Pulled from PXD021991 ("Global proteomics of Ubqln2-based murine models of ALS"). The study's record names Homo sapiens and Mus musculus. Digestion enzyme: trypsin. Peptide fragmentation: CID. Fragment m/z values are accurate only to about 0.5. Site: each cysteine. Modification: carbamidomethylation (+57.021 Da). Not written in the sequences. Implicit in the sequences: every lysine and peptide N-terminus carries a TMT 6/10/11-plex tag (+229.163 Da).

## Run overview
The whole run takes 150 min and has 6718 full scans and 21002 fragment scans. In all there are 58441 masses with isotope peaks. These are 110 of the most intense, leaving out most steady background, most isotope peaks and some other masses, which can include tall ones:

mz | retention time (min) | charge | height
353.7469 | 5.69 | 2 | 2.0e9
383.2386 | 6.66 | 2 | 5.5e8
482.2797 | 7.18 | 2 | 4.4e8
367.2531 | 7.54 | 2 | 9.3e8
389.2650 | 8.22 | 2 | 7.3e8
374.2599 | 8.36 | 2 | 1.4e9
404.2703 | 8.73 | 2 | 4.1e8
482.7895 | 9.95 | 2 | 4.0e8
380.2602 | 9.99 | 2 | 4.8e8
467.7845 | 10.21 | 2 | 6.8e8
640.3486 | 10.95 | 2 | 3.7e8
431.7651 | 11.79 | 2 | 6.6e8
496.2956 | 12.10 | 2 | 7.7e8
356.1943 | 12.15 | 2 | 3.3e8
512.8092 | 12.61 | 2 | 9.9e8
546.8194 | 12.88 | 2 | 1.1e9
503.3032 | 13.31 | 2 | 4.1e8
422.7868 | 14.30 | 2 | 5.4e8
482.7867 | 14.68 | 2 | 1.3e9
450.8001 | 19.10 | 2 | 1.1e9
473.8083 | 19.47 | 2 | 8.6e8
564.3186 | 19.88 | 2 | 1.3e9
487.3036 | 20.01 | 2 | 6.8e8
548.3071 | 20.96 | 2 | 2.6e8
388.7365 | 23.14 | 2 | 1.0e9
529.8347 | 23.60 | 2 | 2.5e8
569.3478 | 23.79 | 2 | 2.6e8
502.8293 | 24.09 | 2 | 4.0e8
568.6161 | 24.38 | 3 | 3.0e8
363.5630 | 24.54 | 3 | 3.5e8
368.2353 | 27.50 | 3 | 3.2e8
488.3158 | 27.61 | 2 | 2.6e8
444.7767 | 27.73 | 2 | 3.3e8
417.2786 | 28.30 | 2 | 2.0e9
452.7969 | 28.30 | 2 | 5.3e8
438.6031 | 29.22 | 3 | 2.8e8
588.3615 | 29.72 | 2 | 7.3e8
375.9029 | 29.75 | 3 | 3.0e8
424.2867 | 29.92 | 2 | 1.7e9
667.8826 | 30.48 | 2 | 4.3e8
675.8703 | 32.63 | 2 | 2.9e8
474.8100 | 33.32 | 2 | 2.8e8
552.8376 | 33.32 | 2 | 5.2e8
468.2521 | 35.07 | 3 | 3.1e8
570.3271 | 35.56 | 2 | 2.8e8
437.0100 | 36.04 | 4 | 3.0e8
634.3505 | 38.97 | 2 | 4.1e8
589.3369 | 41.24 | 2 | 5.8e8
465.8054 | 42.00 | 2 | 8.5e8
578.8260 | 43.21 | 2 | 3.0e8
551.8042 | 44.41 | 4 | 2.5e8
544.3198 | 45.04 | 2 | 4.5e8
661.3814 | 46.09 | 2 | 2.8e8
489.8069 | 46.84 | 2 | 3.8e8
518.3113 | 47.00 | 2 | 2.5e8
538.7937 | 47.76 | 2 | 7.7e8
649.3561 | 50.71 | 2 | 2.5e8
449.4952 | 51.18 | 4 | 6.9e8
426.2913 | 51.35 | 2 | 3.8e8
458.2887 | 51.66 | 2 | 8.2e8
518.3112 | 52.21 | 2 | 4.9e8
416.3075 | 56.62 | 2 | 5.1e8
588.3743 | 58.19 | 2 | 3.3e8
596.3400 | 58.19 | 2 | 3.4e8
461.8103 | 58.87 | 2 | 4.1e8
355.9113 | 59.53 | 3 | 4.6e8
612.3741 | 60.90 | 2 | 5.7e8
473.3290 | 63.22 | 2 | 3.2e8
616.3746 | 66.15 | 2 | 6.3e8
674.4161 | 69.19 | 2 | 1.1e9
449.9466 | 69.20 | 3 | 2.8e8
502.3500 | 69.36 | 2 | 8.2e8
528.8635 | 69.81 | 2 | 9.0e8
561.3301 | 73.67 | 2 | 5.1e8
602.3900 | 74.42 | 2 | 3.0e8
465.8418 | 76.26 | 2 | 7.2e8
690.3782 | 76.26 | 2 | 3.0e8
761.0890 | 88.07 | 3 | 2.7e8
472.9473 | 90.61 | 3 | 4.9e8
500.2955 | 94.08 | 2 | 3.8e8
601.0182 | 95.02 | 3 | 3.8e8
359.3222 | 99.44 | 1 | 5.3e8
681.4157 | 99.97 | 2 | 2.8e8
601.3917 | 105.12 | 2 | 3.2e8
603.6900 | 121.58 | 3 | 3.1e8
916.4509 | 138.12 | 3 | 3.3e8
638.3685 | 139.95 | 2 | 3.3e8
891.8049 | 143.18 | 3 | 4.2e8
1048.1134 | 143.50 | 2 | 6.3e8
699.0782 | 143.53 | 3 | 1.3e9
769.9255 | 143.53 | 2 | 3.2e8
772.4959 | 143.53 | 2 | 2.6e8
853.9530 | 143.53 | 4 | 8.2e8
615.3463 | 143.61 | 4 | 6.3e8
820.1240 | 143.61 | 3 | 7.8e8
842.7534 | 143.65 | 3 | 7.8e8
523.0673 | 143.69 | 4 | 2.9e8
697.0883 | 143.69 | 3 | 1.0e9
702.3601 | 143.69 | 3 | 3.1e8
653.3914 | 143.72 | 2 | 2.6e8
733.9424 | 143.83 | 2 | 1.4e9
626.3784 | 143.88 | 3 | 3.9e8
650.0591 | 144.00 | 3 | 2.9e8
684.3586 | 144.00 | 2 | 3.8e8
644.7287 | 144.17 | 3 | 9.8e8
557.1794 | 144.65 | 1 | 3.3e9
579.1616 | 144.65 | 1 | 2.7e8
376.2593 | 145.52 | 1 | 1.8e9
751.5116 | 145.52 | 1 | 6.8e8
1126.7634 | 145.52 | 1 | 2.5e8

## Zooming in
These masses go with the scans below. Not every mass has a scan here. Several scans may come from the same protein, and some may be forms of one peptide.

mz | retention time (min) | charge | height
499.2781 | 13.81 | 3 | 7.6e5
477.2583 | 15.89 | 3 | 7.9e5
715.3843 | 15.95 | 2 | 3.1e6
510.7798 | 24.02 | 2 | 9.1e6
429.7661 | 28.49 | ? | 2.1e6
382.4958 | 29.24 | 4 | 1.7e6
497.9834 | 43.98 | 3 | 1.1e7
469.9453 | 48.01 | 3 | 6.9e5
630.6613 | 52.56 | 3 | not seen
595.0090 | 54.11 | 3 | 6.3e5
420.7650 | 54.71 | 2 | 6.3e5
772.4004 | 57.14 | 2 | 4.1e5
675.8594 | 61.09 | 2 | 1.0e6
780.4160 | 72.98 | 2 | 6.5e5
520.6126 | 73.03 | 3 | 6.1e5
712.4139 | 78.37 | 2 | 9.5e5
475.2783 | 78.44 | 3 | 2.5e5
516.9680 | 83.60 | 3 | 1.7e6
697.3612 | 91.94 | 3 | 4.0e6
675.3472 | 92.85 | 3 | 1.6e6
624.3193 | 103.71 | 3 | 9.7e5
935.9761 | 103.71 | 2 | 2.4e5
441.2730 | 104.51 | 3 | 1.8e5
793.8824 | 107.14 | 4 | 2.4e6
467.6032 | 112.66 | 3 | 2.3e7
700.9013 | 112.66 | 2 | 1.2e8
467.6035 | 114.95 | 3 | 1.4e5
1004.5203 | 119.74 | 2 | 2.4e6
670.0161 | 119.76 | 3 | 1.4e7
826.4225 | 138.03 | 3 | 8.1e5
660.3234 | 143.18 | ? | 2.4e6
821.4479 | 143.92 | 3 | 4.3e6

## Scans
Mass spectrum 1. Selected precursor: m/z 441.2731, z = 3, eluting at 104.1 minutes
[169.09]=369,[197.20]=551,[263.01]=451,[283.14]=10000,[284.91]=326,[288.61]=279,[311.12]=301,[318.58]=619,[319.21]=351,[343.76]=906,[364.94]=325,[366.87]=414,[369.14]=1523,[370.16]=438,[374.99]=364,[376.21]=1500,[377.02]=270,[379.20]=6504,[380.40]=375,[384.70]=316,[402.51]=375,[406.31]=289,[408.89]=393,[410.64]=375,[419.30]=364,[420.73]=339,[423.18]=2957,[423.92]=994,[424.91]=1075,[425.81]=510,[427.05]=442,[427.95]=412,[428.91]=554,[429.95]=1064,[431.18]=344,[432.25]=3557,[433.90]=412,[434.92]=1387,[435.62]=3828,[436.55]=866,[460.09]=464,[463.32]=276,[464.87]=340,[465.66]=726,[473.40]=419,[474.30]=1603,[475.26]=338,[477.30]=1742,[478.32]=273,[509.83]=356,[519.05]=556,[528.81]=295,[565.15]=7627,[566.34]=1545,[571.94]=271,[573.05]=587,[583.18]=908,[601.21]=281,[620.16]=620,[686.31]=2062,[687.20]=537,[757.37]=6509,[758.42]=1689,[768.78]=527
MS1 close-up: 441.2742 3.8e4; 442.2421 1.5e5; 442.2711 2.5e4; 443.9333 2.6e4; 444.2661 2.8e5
Putative peptide: TLELAPVPPR
Confidence: 0.85
Other contenders: n/a
Peak identities: 283.14 (y5++); 318.58 (y6++); 343.76 (b4++); 369.14 (y3); 379.20 (b5++); 477.30 (b7++); 565.15 (y5); 566.34 (y5 iso1); 686.31 (b4); 687.20 (b4 iso1); 757.37 (b5); 758.42 (b5 iso1)

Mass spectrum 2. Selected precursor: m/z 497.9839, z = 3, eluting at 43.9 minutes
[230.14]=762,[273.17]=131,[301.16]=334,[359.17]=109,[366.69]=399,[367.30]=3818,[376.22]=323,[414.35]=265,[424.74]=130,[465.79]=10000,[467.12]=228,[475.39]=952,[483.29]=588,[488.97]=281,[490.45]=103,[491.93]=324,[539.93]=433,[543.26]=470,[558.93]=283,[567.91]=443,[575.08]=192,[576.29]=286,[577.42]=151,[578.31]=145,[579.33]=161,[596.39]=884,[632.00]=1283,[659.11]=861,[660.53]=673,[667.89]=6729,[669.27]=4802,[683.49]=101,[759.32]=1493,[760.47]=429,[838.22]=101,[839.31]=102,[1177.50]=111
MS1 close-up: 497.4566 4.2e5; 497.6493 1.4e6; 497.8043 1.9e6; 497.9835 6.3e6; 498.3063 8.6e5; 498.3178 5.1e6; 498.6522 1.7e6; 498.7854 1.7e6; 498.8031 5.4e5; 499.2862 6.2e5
Putative peptide: ALETDKK
Confidence: 0.99
Other contenders: n/a
Peak identities: 301.16 (b1); 367.30 (y2++); 376.22 (y1); 414.35 (b2); 475.39 (y4++); 491.93 (parent-H2O+++); 539.93 (y5++); 543.26 (b3); 558.93 (b6++); 596.39 (y6++); 759.32 (b5); 760.47 (b5 iso1)

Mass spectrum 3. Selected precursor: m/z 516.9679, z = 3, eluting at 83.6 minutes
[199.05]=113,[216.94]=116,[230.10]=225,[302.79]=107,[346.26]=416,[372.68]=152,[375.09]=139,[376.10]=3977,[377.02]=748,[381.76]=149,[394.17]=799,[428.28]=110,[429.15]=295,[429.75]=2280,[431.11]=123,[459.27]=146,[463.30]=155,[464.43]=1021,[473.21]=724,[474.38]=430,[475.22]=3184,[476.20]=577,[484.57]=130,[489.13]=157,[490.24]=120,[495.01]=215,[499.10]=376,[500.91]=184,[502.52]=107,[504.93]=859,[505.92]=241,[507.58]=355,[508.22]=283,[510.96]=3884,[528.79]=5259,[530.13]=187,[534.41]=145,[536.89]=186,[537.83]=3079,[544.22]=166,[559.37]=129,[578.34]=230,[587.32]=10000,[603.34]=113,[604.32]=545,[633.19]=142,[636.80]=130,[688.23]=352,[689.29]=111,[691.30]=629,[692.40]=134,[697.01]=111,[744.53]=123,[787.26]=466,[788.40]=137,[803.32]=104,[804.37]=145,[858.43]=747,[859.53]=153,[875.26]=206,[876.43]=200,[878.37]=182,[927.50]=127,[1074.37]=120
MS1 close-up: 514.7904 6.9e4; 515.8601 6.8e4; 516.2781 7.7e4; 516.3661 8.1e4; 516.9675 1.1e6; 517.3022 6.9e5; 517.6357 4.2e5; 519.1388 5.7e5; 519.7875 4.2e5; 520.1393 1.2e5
Putative peptide: EVTEVASEVK
Confidence: 0.99
Other contenders: n/a
Peak identities: 346.26 (y4++); 376.10 (y1); 377.02 (y1 iso1); 394.17 (b5++); 429.75 (b6++); 464.43 (b7-H2O++); 473.21 (b7++); 475.22 (y2); 476.20 (y2 iso1); 510.96 (parent-H2O+++); 528.79 (b8-H2O++); 537.83 (b8++); 578.34 (b9-H2O++); 587.32 (b9++); 604.32 (y3); 688.23 (b4); 689.29 (b4 iso1); 691.30 (y4); 692.40 (y4 iso1); 787.26 (b5); 788.40 (b5 iso1); 858.43 (b6); 859.53 (b6 iso1)

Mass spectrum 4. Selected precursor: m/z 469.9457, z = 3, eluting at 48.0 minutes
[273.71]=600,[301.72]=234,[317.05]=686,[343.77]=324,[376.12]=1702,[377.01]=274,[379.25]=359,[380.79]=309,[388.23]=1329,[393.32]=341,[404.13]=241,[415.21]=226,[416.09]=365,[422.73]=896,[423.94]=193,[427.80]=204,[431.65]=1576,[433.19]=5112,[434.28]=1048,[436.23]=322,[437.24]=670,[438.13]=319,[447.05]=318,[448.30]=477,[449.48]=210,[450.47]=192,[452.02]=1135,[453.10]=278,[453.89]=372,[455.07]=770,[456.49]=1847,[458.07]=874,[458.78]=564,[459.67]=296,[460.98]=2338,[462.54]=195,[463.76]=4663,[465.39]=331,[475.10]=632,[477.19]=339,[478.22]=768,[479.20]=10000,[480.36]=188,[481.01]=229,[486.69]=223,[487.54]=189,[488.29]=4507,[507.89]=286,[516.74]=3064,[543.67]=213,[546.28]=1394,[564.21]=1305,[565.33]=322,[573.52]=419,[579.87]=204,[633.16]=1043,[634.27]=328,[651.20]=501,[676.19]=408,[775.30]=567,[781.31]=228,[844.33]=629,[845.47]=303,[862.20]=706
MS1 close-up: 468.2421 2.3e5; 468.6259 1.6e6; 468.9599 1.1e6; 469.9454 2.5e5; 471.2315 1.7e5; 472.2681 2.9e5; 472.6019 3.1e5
Putative peptide: GSTSNVSIGK
Confidence: 0.99
Other contenders: n/a
Peak identities: 376.12 (y1); 377.01 (y1 iso1); 388.23 (b6++); 416.09 (y2-NH3); 422.73 (b7-H2O++); 431.65 (b7++); 433.19 (y2); 434.28 (y2 iso1); 458.07 (b3-NH3 or y7-H2O++); 463.76 (parent-H2O+++); 475.10 (b3); 479.20 (b8-H2O++); 488.29 (b8++); 516.74 (b9++); 546.28 (y3); 633.16 (y4); 634.27 (y4 iso1); 676.19 (b5); 775.30 (b6); 844.33 (b7-H2O); 845.47 (b7-H2O iso1)

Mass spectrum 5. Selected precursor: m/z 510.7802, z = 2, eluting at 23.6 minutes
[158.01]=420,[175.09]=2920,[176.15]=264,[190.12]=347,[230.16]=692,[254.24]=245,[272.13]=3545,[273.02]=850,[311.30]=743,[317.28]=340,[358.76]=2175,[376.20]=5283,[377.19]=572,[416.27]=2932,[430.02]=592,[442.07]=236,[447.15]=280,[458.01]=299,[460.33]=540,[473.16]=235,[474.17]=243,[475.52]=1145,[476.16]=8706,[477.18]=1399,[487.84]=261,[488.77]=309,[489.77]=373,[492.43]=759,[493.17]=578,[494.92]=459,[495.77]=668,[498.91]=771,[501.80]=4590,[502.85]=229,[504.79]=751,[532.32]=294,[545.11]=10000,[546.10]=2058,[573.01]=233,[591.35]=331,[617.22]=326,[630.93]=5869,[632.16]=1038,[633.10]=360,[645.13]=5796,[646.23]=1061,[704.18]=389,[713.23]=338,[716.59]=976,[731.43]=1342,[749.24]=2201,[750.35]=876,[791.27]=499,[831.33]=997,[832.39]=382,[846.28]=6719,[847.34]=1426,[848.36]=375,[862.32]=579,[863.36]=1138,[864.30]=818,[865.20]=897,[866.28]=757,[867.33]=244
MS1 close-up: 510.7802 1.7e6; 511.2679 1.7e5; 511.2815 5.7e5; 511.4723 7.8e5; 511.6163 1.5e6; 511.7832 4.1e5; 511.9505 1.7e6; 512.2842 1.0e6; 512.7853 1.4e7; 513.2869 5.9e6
Putative peptide: SLDSVDR
Confidence: 0.95
Other contenders: n/a
Peak identities: 158.01 (y1-NH3); 175.09 (y1); 317.28 (b1); 476.16 (y4); 477.18 (y4 iso1); 501.80 (parent-H2O++); 545.11 (b3); 546.10 (b3 iso1); 704.18 (y6); 713.23 (b5-H2O); 731.43 (b5); 846.28 (b6); 847.34 (b6 iso1)

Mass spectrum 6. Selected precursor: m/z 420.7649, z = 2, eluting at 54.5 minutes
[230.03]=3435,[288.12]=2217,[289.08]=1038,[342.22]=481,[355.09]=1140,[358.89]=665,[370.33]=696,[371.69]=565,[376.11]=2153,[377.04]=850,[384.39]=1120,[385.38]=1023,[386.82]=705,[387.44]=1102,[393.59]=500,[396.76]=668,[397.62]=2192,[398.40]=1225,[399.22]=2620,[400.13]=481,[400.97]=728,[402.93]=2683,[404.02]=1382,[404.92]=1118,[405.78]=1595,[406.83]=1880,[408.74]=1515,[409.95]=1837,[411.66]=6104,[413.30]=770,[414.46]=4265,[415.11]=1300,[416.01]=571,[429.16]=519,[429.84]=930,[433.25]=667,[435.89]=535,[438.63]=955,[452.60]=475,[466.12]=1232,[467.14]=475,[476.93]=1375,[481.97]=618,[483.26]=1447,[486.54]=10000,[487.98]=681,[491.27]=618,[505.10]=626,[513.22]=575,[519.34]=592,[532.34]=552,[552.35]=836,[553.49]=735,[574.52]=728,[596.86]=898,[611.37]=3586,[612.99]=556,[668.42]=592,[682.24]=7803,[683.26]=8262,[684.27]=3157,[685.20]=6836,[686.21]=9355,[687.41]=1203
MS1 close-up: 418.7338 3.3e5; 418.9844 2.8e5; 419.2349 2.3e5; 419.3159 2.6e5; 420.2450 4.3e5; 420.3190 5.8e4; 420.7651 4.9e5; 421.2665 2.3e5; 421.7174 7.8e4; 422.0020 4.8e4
Putative peptide: no confident match

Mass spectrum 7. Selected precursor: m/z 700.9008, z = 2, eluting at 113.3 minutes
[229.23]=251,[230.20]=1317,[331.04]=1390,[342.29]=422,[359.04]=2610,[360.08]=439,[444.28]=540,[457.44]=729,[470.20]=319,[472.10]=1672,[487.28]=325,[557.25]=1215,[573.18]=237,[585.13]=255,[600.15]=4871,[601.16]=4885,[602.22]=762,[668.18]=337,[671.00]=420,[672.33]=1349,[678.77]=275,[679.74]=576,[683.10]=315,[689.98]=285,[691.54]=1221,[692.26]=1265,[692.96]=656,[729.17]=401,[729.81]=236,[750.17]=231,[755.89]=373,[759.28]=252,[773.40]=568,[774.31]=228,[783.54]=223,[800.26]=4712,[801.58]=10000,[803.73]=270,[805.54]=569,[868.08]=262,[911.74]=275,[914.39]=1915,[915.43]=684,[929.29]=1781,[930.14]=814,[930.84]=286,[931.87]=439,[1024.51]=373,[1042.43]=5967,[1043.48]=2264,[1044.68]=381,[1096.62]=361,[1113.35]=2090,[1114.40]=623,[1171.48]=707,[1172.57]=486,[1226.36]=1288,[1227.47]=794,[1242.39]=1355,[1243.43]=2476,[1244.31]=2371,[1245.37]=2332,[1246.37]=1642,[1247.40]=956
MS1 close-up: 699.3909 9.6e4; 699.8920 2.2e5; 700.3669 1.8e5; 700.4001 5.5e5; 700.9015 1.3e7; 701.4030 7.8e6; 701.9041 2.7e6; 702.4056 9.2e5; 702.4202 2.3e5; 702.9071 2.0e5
Putative peptide: EIEAEIQALR
Confidence: 0.99
Other contenders: n/a
Peak identities: 331.04 (a1); 359.04 (b1 or y3); 472.10 (b2); 573.18 (a3); 600.15 (y5); 601.16 (b3); 602.22 (b3 iso1); 672.33 (b4); 691.54 (parent-H2O++); 729.17 (y6); 800.26 (y7); 914.39 (b6); 915.43 (b6 iso1); 929.29 (y8); 930.14 (y8 iso1); 1042.43 (y9); 1043.48 (y9 iso1); 1113.35 (b8); 1114.40 (b8 iso1); 1226.36 (b9); 1227.47 (b9 iso1)

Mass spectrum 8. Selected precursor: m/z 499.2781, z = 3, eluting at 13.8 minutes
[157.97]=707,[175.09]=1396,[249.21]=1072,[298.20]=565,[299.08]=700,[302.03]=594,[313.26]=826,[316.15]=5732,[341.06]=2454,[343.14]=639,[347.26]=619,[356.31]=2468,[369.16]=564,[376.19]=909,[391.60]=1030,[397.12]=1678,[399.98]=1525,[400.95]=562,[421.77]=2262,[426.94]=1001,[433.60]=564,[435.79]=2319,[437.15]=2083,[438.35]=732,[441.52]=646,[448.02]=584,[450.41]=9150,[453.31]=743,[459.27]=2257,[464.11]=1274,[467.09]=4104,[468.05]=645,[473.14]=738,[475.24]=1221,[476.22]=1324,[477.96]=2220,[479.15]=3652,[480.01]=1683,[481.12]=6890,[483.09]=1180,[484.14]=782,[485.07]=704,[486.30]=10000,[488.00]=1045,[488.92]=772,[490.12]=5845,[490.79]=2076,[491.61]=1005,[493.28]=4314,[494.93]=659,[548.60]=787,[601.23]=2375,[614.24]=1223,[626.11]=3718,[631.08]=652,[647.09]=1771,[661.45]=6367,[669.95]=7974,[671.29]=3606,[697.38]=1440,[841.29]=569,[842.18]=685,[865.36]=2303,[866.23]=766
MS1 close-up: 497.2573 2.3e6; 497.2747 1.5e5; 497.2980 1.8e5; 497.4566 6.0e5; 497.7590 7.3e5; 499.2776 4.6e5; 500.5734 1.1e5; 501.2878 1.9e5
Putative peptide: SASRPAAEPPGAR
Confidence: 0.99
Other contenders: n/a
Peak identities: 175.09 (y1); 249.21 (y5++); 316.15 (b4++); 426.94 (b7-H2O++); 435.79 (b7++); 475.24 (b3); 479.15 (y5-H2O); 493.28 (parent-H2O+++); 626.11 (b11++); 661.45 (b12++); 697.38 (y7); 865.36 (y9); 866.23 (y9 iso1)

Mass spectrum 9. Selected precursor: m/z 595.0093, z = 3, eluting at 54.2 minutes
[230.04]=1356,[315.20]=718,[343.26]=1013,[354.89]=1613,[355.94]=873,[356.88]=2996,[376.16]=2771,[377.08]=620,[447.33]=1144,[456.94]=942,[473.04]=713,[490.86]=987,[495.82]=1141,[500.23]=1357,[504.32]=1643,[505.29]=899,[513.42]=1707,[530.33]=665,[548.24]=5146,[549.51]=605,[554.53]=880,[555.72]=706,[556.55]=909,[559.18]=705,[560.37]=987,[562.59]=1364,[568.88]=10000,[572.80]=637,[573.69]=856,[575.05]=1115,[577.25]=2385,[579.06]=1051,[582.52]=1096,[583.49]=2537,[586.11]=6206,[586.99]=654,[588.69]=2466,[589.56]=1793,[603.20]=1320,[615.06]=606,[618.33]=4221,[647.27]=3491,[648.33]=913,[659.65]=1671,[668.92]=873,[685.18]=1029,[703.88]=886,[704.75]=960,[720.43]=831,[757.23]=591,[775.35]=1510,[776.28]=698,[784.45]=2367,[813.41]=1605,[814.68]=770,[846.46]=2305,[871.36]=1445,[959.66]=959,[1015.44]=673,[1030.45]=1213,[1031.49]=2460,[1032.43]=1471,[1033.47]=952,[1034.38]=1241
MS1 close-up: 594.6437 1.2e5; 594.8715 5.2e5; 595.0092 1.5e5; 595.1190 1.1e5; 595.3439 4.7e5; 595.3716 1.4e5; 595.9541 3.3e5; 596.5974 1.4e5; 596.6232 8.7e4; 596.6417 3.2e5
Putative peptide: LPNTESHQVTAK
Confidence: 0.99
Other contenders: n/a
Peak identities: 315.20 (a1); 343.26 (b1); 376.16 (y1); 377.08 (y1 iso1); 447.33 (y2); 456.94 (y6++); 495.82 (b7-H2O++); 500.23 (y7++); 530.33 (y3-H2O); 548.24 (y3); 568.88 (b8++); 618.33 (b9++); 647.27 (y4); 648.33 (y4 iso1); 668.92 (b10++); 704.75 (b11++); 775.35 (y5); 776.28 (y5 iso1); 784.45 (b5); 871.36 (b6)

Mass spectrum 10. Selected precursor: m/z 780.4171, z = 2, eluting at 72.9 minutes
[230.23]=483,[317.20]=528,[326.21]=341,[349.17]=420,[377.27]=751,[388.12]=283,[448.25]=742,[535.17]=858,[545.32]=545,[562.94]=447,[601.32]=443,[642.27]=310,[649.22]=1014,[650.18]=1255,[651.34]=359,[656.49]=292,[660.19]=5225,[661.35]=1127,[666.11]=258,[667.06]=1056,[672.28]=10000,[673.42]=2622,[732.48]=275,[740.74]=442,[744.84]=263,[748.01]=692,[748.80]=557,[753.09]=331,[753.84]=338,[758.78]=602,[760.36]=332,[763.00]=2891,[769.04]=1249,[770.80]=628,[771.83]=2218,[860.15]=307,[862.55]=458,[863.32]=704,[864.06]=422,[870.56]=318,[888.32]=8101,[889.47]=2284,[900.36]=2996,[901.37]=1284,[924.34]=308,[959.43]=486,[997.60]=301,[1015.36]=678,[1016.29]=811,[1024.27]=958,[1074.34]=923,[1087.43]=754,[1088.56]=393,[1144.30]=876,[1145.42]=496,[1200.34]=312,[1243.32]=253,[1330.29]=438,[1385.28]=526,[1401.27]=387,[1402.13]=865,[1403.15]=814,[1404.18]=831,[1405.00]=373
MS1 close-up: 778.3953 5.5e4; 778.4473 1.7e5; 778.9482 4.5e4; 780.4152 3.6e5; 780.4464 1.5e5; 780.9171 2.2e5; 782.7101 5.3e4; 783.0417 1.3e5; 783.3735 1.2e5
Putative peptide: SVEDIDAGAIGQR
Confidence: 0.99
Other contenders: n/a
Peak identities: 317.20 (b1); 388.12 (a2); 545.32 (b3); 601.32 (y6); 642.27 (b4-H2O); 660.19 (b4); 661.35 (b4 iso1); 672.28 (y7); 673.42 (y7 iso1); 888.32 (b6); 889.47 (b6 iso1); 900.36 (y9); 901.37 (y9 iso1); 959.43 (b7); 1015.36 (y10); 1016.29 (b8); 1087.43 (b9); 1088.56 (b9 iso1); 1144.30 (y11); 1145.42 (y11 iso1)

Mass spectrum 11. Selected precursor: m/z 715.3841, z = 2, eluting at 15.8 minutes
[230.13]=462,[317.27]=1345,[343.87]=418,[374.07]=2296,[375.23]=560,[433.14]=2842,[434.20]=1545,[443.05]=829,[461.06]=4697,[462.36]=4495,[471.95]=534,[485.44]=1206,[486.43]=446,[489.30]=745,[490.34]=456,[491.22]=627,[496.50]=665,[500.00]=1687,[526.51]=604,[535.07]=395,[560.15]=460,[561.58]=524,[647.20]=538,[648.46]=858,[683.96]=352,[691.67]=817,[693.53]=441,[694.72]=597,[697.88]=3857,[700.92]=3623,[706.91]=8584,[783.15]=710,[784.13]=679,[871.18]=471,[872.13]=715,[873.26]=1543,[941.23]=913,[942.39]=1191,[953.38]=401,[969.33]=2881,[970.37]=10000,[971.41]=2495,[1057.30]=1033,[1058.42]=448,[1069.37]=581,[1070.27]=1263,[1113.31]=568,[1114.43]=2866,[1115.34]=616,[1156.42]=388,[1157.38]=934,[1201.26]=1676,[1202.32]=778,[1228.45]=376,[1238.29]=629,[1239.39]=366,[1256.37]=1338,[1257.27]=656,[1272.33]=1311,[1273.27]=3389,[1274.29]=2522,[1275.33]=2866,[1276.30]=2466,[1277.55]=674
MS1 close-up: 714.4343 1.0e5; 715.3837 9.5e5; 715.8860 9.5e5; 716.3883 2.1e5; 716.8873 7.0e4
Putative peptide: SGSPPQSAGASVR
Confidence: 0.99
Other contenders: n/a
Peak identities: 317.27 (b1); 374.07 (b2); 375.23 (b2 iso1); 433.14 (a3); 443.05 (b3-H2O); 461.06 (b3); 485.44 (y10++); 489.30 (y5); 560.15 (y6); 647.20 (y7); 783.15 (b6); 941.23 (b8); 969.33 (y10); 1069.37 (b10); 1113.31 (y12); 1156.42 (b11)

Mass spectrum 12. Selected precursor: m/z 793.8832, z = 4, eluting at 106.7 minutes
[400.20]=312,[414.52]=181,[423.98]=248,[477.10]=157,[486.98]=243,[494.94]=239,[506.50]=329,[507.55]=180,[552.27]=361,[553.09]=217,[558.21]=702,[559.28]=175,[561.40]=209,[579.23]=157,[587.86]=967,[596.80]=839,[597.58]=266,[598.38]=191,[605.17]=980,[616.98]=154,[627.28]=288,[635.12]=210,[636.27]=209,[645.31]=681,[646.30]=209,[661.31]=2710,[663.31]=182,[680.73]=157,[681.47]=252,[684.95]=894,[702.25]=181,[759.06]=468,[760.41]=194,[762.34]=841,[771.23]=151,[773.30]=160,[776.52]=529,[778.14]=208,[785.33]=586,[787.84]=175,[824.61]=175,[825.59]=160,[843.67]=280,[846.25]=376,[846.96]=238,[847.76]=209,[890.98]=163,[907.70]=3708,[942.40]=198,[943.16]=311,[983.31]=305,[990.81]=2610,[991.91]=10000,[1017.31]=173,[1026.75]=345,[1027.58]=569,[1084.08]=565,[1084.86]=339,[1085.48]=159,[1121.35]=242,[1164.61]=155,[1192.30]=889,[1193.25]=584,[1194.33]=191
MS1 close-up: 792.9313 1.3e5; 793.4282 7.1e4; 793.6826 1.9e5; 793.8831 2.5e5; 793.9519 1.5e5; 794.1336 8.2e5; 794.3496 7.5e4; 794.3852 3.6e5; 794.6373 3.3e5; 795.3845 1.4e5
Putative peptide: VASASGGSCDAPAPAPFNHRPGRPYCPF
Confidence: 0.90
Other contenders: n/a
Peak identities: 400.20 (b2); 558.21 (b4); 559.28 (b4 iso1); 596.80 (b11++); 605.17 (y15+++); 627.28 (b5-H2O); 645.31 (b5); 646.30 (b5 iso1); 661.31 (y17+++); 684.95 (y18+++); 846.25 (b8); 990.81 (y17++); 1084.08 (y19++); 1121.35 (b10); 1192.30 (b11); 1193.25 (b11 iso1)

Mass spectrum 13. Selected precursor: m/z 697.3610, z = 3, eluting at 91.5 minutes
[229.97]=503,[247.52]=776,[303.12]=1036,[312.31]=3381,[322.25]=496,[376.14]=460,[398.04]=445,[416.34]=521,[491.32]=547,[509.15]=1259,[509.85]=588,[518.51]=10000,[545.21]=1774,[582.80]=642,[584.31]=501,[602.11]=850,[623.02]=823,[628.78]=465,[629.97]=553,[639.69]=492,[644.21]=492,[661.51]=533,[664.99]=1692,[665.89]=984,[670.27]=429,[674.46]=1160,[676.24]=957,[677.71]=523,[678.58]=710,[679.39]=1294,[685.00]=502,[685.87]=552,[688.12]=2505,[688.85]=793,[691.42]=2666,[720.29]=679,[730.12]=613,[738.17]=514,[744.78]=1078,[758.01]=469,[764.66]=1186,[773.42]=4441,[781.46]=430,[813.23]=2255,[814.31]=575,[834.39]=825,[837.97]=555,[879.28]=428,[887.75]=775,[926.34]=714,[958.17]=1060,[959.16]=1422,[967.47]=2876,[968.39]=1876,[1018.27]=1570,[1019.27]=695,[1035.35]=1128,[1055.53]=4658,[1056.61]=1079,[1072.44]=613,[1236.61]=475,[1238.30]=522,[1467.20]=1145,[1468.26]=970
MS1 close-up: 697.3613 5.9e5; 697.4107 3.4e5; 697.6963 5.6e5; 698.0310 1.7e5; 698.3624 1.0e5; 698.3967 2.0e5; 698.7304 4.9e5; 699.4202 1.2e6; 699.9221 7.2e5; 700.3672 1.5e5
Putative peptide: SVEGPGGLEPSLDEYRR
Confidence: 0.99
Other contenders: n/a
Peak identities: 247.52 (y3++); 312.31 (y4++); 416.34 (b2); 509.15 (y8-H2O++); 518.51 (y8++); 545.21 (b3); 582.80 (y9++); 584.31 (b4-H2O); 602.11 (b4); 623.02 (y4); 691.42 (parent-H2O+++); 720.29 (y5-H2O); 738.17 (y5); 744.78 (y13++); 773.42 (y14++); 813.23 (b7); 814.31 (b7 iso1); 834.39 (y6-NH3); 837.97 (y15++); 926.34 (b8); 958.17 (b16++); 1035.35 (y8); 1055.53 (b9); 1056.61 (b9 iso1)

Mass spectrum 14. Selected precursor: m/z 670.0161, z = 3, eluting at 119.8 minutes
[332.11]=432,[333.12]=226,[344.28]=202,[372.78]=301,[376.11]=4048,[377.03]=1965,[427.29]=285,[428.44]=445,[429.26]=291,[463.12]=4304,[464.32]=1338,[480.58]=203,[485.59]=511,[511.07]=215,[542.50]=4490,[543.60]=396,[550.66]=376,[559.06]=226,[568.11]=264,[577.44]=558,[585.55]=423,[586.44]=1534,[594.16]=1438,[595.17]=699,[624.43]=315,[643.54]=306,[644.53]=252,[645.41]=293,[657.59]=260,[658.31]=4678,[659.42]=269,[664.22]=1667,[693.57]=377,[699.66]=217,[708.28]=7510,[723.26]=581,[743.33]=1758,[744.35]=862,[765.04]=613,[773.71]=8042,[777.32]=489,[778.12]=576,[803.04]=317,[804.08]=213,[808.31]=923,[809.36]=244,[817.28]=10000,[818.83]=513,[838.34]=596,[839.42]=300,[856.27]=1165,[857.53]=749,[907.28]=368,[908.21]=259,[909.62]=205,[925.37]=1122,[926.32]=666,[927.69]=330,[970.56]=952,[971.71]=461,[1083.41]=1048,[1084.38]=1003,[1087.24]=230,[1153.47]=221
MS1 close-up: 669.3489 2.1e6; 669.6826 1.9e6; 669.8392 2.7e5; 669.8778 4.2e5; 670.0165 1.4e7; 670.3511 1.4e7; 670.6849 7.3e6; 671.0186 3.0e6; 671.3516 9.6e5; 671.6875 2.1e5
Putative peptide: DDPSVINISDEMSK
Confidence: 0.99
Other contenders: n/a
Peak identities: 376.11 (y1); 463.12 (y2); 485.59 (b7++); 542.50 (b8++); 594.16 (y3); 595.17 (y3 iso1); 664.22 (parent-H2O+++); 708.28 (b11++); 723.26 (y4); 743.33 (b5); 744.35 (b5 iso1); 773.71 (b12++); 808.31 (b13-H2O++ or b13-NH3++); 817.28 (b13++); 856.27 (b6); 907.28 (y6-H2O); 908.21 (y6-H2O iso1); 925.37 (y6); 926.32 (y6 iso1); 1083.41 (b8); 1153.47 (b9-NH3)

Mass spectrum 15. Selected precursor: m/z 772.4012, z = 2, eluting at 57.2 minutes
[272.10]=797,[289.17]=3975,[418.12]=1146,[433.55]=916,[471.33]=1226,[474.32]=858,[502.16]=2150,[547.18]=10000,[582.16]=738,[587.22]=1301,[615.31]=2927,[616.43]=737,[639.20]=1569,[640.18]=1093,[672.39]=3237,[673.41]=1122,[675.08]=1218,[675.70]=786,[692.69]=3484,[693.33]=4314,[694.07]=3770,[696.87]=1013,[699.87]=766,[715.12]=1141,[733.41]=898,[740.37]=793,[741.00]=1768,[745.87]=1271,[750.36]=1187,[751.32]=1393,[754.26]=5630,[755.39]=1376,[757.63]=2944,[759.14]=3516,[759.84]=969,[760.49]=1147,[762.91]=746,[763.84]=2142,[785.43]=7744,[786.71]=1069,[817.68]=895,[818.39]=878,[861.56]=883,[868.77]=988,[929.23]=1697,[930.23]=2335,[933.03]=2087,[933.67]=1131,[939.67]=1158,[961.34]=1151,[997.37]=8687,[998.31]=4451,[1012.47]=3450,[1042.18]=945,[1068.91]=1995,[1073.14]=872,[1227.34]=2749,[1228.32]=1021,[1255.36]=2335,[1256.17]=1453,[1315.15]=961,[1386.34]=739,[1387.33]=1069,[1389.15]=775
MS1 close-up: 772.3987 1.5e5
Putative peptide: SGQLGLPDEENR
Confidence: 0.99
Other contenders: n/a
Peak identities: 272.10 (y2-NH3); 289.17 (y2 or a1); 418.12 (y3); 474.32 (a3); 502.16 (b3); 547.18 (y4); 587.22 (a4); 615.31 (b4); 616.43 (b4 iso1); 672.39 (b5); 673.41 (b5 iso1); 759.14 (y6); 785.43 (b6); 929.23 (y8); 997.37 (b8); 998.31 (b8 iso1); 1042.18 (y9); 1227.34 (y11); 1228.32 (y11 iso1); 1255.36 (b10); 1256.17 (b10 iso1)

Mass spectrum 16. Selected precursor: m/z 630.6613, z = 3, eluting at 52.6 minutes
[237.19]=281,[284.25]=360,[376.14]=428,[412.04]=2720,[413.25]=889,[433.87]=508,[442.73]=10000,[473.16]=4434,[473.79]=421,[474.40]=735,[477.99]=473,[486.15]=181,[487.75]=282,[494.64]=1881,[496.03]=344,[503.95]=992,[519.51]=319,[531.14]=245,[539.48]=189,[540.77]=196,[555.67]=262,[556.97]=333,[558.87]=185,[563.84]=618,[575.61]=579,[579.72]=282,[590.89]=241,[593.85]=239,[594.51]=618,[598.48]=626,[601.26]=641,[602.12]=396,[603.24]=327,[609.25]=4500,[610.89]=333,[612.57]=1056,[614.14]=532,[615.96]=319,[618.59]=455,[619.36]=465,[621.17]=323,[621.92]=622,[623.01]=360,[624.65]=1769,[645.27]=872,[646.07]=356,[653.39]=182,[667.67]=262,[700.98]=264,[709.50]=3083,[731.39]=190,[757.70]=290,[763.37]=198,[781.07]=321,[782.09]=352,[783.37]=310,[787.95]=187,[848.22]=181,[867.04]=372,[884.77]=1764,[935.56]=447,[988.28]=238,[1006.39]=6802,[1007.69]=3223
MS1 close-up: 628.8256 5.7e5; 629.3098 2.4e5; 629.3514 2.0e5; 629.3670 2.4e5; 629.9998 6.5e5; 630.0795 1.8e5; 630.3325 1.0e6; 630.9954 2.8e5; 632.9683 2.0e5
Putative peptide: LESECSAPGEQPK
Confidence: 0.99
Other contenders: n/a
Peak identities: 376.14 (y1); 442.73 (y6++); 473.16 (y2); 494.64 (b7-H2O++); 503.95 (b7++); 601.26 (y3); 624.65 (parent-H2O+++); 645.27 (b10++); 709.50 (b11++); 1006.39 (b7)

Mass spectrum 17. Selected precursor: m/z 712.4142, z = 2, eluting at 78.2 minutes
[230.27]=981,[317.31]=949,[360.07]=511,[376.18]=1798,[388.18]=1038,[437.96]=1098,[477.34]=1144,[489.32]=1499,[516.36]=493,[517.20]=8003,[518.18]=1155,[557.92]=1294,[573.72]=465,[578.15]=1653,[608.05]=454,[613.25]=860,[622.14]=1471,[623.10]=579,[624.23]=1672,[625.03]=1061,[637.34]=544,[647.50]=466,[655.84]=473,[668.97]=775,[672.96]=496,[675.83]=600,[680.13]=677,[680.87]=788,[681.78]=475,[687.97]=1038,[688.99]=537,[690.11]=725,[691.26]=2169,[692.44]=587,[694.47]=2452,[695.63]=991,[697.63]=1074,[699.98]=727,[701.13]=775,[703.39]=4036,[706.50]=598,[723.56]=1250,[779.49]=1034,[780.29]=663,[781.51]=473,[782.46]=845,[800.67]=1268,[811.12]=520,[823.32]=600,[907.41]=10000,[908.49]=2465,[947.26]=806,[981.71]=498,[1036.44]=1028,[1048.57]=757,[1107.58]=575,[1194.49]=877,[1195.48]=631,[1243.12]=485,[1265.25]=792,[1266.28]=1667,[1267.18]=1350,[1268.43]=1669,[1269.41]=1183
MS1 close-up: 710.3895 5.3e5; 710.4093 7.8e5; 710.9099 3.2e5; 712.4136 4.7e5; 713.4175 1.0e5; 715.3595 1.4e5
Putative peptide: SAEPSVFTK
Confidence: 0.99
Other contenders: n/a
Peak identities: 317.31 (b1); 360.07 (a2); 376.18 (y1); 388.18 (b2); 477.34 (y2); 489.32 (a3); 517.20 (b3); 518.18 (b3 iso1); 624.23 (y3); 701.13 (b5); 703.39 (parent-H2O++); 706.50 (y4-NH3); 723.56 (y4); 782.46 (b6-H2O); 907.41 (y6); 908.49 (y6 iso1); 947.26 (b7); 1036.44 (y7); 1048.57 (b8); 1107.58 (y8)

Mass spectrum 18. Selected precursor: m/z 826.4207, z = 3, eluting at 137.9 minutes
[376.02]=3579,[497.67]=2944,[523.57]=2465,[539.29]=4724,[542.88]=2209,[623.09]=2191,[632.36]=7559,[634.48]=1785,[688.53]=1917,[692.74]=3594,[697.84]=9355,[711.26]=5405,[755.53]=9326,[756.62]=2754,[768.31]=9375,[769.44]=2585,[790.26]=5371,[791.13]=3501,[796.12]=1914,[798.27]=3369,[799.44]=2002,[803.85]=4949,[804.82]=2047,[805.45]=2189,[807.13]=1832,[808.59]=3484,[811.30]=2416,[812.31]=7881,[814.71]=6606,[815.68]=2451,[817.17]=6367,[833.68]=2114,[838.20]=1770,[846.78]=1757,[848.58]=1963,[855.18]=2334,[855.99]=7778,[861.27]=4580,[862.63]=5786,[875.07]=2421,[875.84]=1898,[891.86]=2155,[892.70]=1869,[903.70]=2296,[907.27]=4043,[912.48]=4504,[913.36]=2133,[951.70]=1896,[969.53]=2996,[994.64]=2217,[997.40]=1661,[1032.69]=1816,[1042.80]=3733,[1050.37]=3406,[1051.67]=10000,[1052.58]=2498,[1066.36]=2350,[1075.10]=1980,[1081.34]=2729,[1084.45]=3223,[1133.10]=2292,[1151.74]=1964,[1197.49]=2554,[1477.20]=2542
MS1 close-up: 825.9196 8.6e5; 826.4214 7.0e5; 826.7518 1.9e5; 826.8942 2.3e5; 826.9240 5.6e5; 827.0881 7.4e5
Putative peptide: SLDFSQSSSLLNGGSGGDYK
Confidence: 0.99
Other contenders: n/a
Peak identities: 376.02 (y1); 539.29 (y2); 632.36 (b10-H2O++); 697.84 (b11++); 711.26 (y4); 768.31 (y5); 769.44 (y5 iso1); 812.31 (b14++); 855.18 (y6 or b15++); 875.07 (b16-H2O++); 907.27 (b6); 912.48 (y7 or b17++); 969.53 (y8); 1051.67 (b19++); 1066.36 (y9-NH3); 1081.34 (b8 or y19++)

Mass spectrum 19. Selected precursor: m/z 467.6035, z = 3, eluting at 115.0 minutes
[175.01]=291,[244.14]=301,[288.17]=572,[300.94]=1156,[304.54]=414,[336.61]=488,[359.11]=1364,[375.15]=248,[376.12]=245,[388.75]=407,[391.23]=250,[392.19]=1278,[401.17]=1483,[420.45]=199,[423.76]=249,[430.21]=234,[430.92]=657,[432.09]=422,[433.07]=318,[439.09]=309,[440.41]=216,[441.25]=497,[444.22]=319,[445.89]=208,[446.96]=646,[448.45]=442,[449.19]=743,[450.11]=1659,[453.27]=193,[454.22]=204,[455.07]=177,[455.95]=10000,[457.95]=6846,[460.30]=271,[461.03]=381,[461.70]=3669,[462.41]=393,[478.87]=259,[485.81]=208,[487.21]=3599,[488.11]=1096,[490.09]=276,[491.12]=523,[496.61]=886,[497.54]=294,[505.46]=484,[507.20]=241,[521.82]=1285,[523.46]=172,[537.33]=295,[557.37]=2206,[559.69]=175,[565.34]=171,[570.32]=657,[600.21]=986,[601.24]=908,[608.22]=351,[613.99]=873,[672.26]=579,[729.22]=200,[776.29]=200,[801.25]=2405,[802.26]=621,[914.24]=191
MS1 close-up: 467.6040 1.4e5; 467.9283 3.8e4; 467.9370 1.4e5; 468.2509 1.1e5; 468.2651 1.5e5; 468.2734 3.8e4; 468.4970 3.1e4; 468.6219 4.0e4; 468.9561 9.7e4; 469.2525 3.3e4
Putative peptide: EIEAEIQALR
Confidence: 0.99
Other contenders: n/a
Peak identities: 175.01 (y1); 288.17 (y2); 300.94 (y5++); 359.11 (y3 or b1); 401.17 (b5++ or y7++); 444.22 (a2); 454.22 (b2-H2O); 457.95 (b6++); 461.70 (parent-H2O+++); 487.21 (y4); 488.11 (y4 iso1); 521.82 (y9++ or b7++); 557.37 (b8++); 600.21 (y5); 613.99 (b9++); 672.26 (b4); 801.25 (b5); 802.26 (b5 iso1)

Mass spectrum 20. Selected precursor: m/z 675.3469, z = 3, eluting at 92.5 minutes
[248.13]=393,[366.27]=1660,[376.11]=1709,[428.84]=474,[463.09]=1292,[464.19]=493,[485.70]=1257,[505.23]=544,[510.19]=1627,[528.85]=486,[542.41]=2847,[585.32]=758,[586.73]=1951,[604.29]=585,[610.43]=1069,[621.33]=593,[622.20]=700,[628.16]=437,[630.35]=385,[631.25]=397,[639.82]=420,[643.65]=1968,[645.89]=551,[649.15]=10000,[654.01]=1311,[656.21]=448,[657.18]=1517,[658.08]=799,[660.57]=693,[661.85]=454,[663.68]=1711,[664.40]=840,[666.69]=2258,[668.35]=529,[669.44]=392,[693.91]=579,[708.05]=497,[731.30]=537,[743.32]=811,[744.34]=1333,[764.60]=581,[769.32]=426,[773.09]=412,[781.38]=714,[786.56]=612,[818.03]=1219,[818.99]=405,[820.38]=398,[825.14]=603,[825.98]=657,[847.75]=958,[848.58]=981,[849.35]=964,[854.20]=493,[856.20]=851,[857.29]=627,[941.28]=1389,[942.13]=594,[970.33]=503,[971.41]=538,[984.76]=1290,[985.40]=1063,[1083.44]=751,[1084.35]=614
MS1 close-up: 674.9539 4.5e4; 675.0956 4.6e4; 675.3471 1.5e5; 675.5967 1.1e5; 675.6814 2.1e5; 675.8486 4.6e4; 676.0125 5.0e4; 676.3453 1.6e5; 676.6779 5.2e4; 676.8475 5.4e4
Against scan 14, the neutral mass is about 15.99 Da heavier. Recurring here: that scan's b5, b6, b7++, b8, b8++, y1 and y2. Moved by the same mass, divided by the ion's charge: scan 14's b12++ to 781.38, y3 to 610.43, y6 to 941.28.
Putative peptide: DDPSVINISDEM[+15.9949]SK
Confidence: 0.90
Other contenders: n/a
Peak identities: 376.11 (y1); 463.09 (y2); 464.19 (y2 iso1); 485.70 (b7++); 542.41 (b8++); 610.43 (y3); 643.65 (b10++); 743.32 (b5); 781.38 (b12++); 854.20 (y5); 856.20 (b6); 941.28 (y6); 942.13 (y6 iso1); 970.33 (b7); 1083.44 (b8); 1084.35 (b8 iso1)

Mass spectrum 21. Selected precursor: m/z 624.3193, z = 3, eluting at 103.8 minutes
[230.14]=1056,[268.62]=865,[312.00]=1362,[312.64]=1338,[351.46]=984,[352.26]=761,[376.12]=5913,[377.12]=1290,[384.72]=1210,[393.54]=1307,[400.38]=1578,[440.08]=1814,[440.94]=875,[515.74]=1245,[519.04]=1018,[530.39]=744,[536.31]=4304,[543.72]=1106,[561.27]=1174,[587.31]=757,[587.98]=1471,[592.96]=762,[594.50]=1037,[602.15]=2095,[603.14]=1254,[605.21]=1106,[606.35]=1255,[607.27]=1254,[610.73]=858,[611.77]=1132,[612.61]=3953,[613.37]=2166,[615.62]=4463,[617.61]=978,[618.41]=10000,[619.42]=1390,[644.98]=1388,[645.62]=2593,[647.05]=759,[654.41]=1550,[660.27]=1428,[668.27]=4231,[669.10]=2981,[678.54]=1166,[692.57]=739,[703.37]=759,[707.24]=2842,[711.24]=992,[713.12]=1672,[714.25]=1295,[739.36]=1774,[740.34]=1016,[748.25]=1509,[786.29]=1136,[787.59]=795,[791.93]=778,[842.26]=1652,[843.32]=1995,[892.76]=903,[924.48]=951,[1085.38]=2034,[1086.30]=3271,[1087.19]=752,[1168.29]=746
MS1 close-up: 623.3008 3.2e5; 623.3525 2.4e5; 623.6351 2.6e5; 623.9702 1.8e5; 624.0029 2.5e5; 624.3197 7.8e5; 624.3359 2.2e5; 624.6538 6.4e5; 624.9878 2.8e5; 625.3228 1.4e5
Putative peptide: PISWEDQYSCK
Confidence: 0.99
Other contenders: n/a
Peak identities: 268.62 (y2++); 312.00 (y3++); 376.12 (y1); 377.12 (y1 iso1); 393.54 (y4++); 440.08 (b2); 519.04 (y2-NH3); 536.31 (y2); 605.21 (y3-H2O); 615.62 (b8-H2O++); 618.41 (parent-H2O+++); 668.27 (b9++); 713.12 (b4); 739.36 (b10-H2O++); 748.25 (b10++); 786.29 (y4); 842.26 (b5); 1085.38 (b7)

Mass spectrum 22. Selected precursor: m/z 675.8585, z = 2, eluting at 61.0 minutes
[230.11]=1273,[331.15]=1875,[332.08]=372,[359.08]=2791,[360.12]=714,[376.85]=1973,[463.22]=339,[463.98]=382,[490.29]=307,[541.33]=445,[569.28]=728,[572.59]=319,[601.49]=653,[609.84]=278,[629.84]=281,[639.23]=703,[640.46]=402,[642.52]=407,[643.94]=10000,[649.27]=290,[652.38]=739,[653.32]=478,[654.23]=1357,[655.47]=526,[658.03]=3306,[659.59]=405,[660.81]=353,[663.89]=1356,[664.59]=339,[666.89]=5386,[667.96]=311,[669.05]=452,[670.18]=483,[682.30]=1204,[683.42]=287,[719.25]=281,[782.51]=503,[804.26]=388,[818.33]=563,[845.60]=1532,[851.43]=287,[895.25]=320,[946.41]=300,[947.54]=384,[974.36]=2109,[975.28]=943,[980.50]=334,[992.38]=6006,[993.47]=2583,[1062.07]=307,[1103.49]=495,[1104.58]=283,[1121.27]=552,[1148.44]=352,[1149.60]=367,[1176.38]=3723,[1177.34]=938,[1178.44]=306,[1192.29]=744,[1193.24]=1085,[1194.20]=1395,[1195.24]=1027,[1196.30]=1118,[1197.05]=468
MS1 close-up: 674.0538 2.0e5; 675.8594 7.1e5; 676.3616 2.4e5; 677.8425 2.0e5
Putative peptide: EPLIYESDR
Confidence: 0.99
Other contenders: n/a
Peak identities: 331.15 (a1); 359.08 (b1); 376.85 (y3); 541.33 (a3); 569.28 (b3); 654.23 (a4); 666.89 (parent-H2O++); 669.05 (y5); 682.30 (b4); 683.42 (b4 iso1); 845.60 (b5); 895.25 (y7); 946.41 (a6); 974.36 (b6); 975.28 (b6 iso1); 992.38 (y8); 993.47 (y8 iso1); 1148.44 (a8); 1176.38 (b8); 1177.34 (b8 iso1)

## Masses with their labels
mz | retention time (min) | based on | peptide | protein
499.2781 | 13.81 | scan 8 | SASRPAAEPPGAR | Fam171a2
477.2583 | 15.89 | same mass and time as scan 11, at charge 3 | SGSPPQSAGASVR | Neo1
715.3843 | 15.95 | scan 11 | SGSPPQSAGASVR | Neo1
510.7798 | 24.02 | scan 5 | SLDSVDR | Dlgap3
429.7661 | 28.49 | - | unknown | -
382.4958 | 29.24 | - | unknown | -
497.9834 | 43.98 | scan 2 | ALETDKK | Exoc3
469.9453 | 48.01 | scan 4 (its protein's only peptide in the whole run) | GSTSNVSIGK | Agbl4 (rests on one peptide)
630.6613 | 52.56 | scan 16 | LESECSAPGEQPK | Slc4a10 (or a close relative)
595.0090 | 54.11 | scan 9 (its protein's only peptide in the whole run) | LPNTESHQVTAK | Zc3h6 (rests on one peptide)
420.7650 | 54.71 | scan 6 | unknown | -
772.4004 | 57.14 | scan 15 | SGQLGLPDEENR | Scg2
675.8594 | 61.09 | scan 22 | EPLIYESDR | Fmnl1
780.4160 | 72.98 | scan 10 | SVEDIDAGAIGQR | Dbn1
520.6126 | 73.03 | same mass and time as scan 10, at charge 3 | SVEDIDAGAIGQR | Dbn1
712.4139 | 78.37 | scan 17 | SAEPSVFTK | Gria3
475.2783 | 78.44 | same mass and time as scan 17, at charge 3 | SAEPSVFTK | Gria3
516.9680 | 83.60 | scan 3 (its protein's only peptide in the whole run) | EVTEVASEVK | Map2 (rests on one peptide)
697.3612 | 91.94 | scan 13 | SVEGPGGLEPSLDEYRR | Fam171a2
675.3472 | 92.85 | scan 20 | DDPSVINISDEM[+15.9949]SK | Slc4a10
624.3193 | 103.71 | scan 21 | PISWEDQYSCK | Crbn
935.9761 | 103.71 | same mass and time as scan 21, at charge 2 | PISWEDQYSCK | Crbn
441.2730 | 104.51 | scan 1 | TLELAPVPPR | Dlgap3
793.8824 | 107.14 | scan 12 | VASASGGSCDAPAPAPFNHRPGRPYCPF | Dbn1
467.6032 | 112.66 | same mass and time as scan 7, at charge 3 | EIEAEIQALR | Nefm
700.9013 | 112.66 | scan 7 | EIEAEIQALR | Nefm
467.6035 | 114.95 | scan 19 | EIEAEIQALR | Nefm
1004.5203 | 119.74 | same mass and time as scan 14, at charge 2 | DDPSVINISDEMSK | Slc4a10
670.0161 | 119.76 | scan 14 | DDPSVINISDEMSK | Slc4a10
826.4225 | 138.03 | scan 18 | SLDFSQSSSLLNGGSGGDYK | Nefm
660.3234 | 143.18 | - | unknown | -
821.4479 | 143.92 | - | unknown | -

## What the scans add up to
- Scans 1 and 5: 2 peptides of Disks large-associated protein 3 (Dlgap3, Q6PFD5). These scans cover residues 592-601 and 930-936 of its 977 residues.
- Scans 7, 18 and 19: 2 peptides of Neurofilament medium polypeptide (Nefm, P08553). These scans cover residues 74-93 and 126-135 of its 848 residues.
- Scans 8 and 13: 2 peptides of Protein FAM171A2 (Fam171a2, A2A699). These scans cover residues 421-433 and 445-461 of its 822 residues.
- Scans 10 and 12: 2 peptides of Drebrin (Dbn1, Q9QXS6). These scans cover residues 120-132 and 300-327 of its 706 residues.
- Scans 14, 16 and 20: 2 peptides of Sodium-driven chloride bicarbonate exchanger (Slc4a10, Q5DTL9). These scans cover residues 890-902 and 1077-1090 of its 1118 residues. 1 of the peptides could also come from a close relative.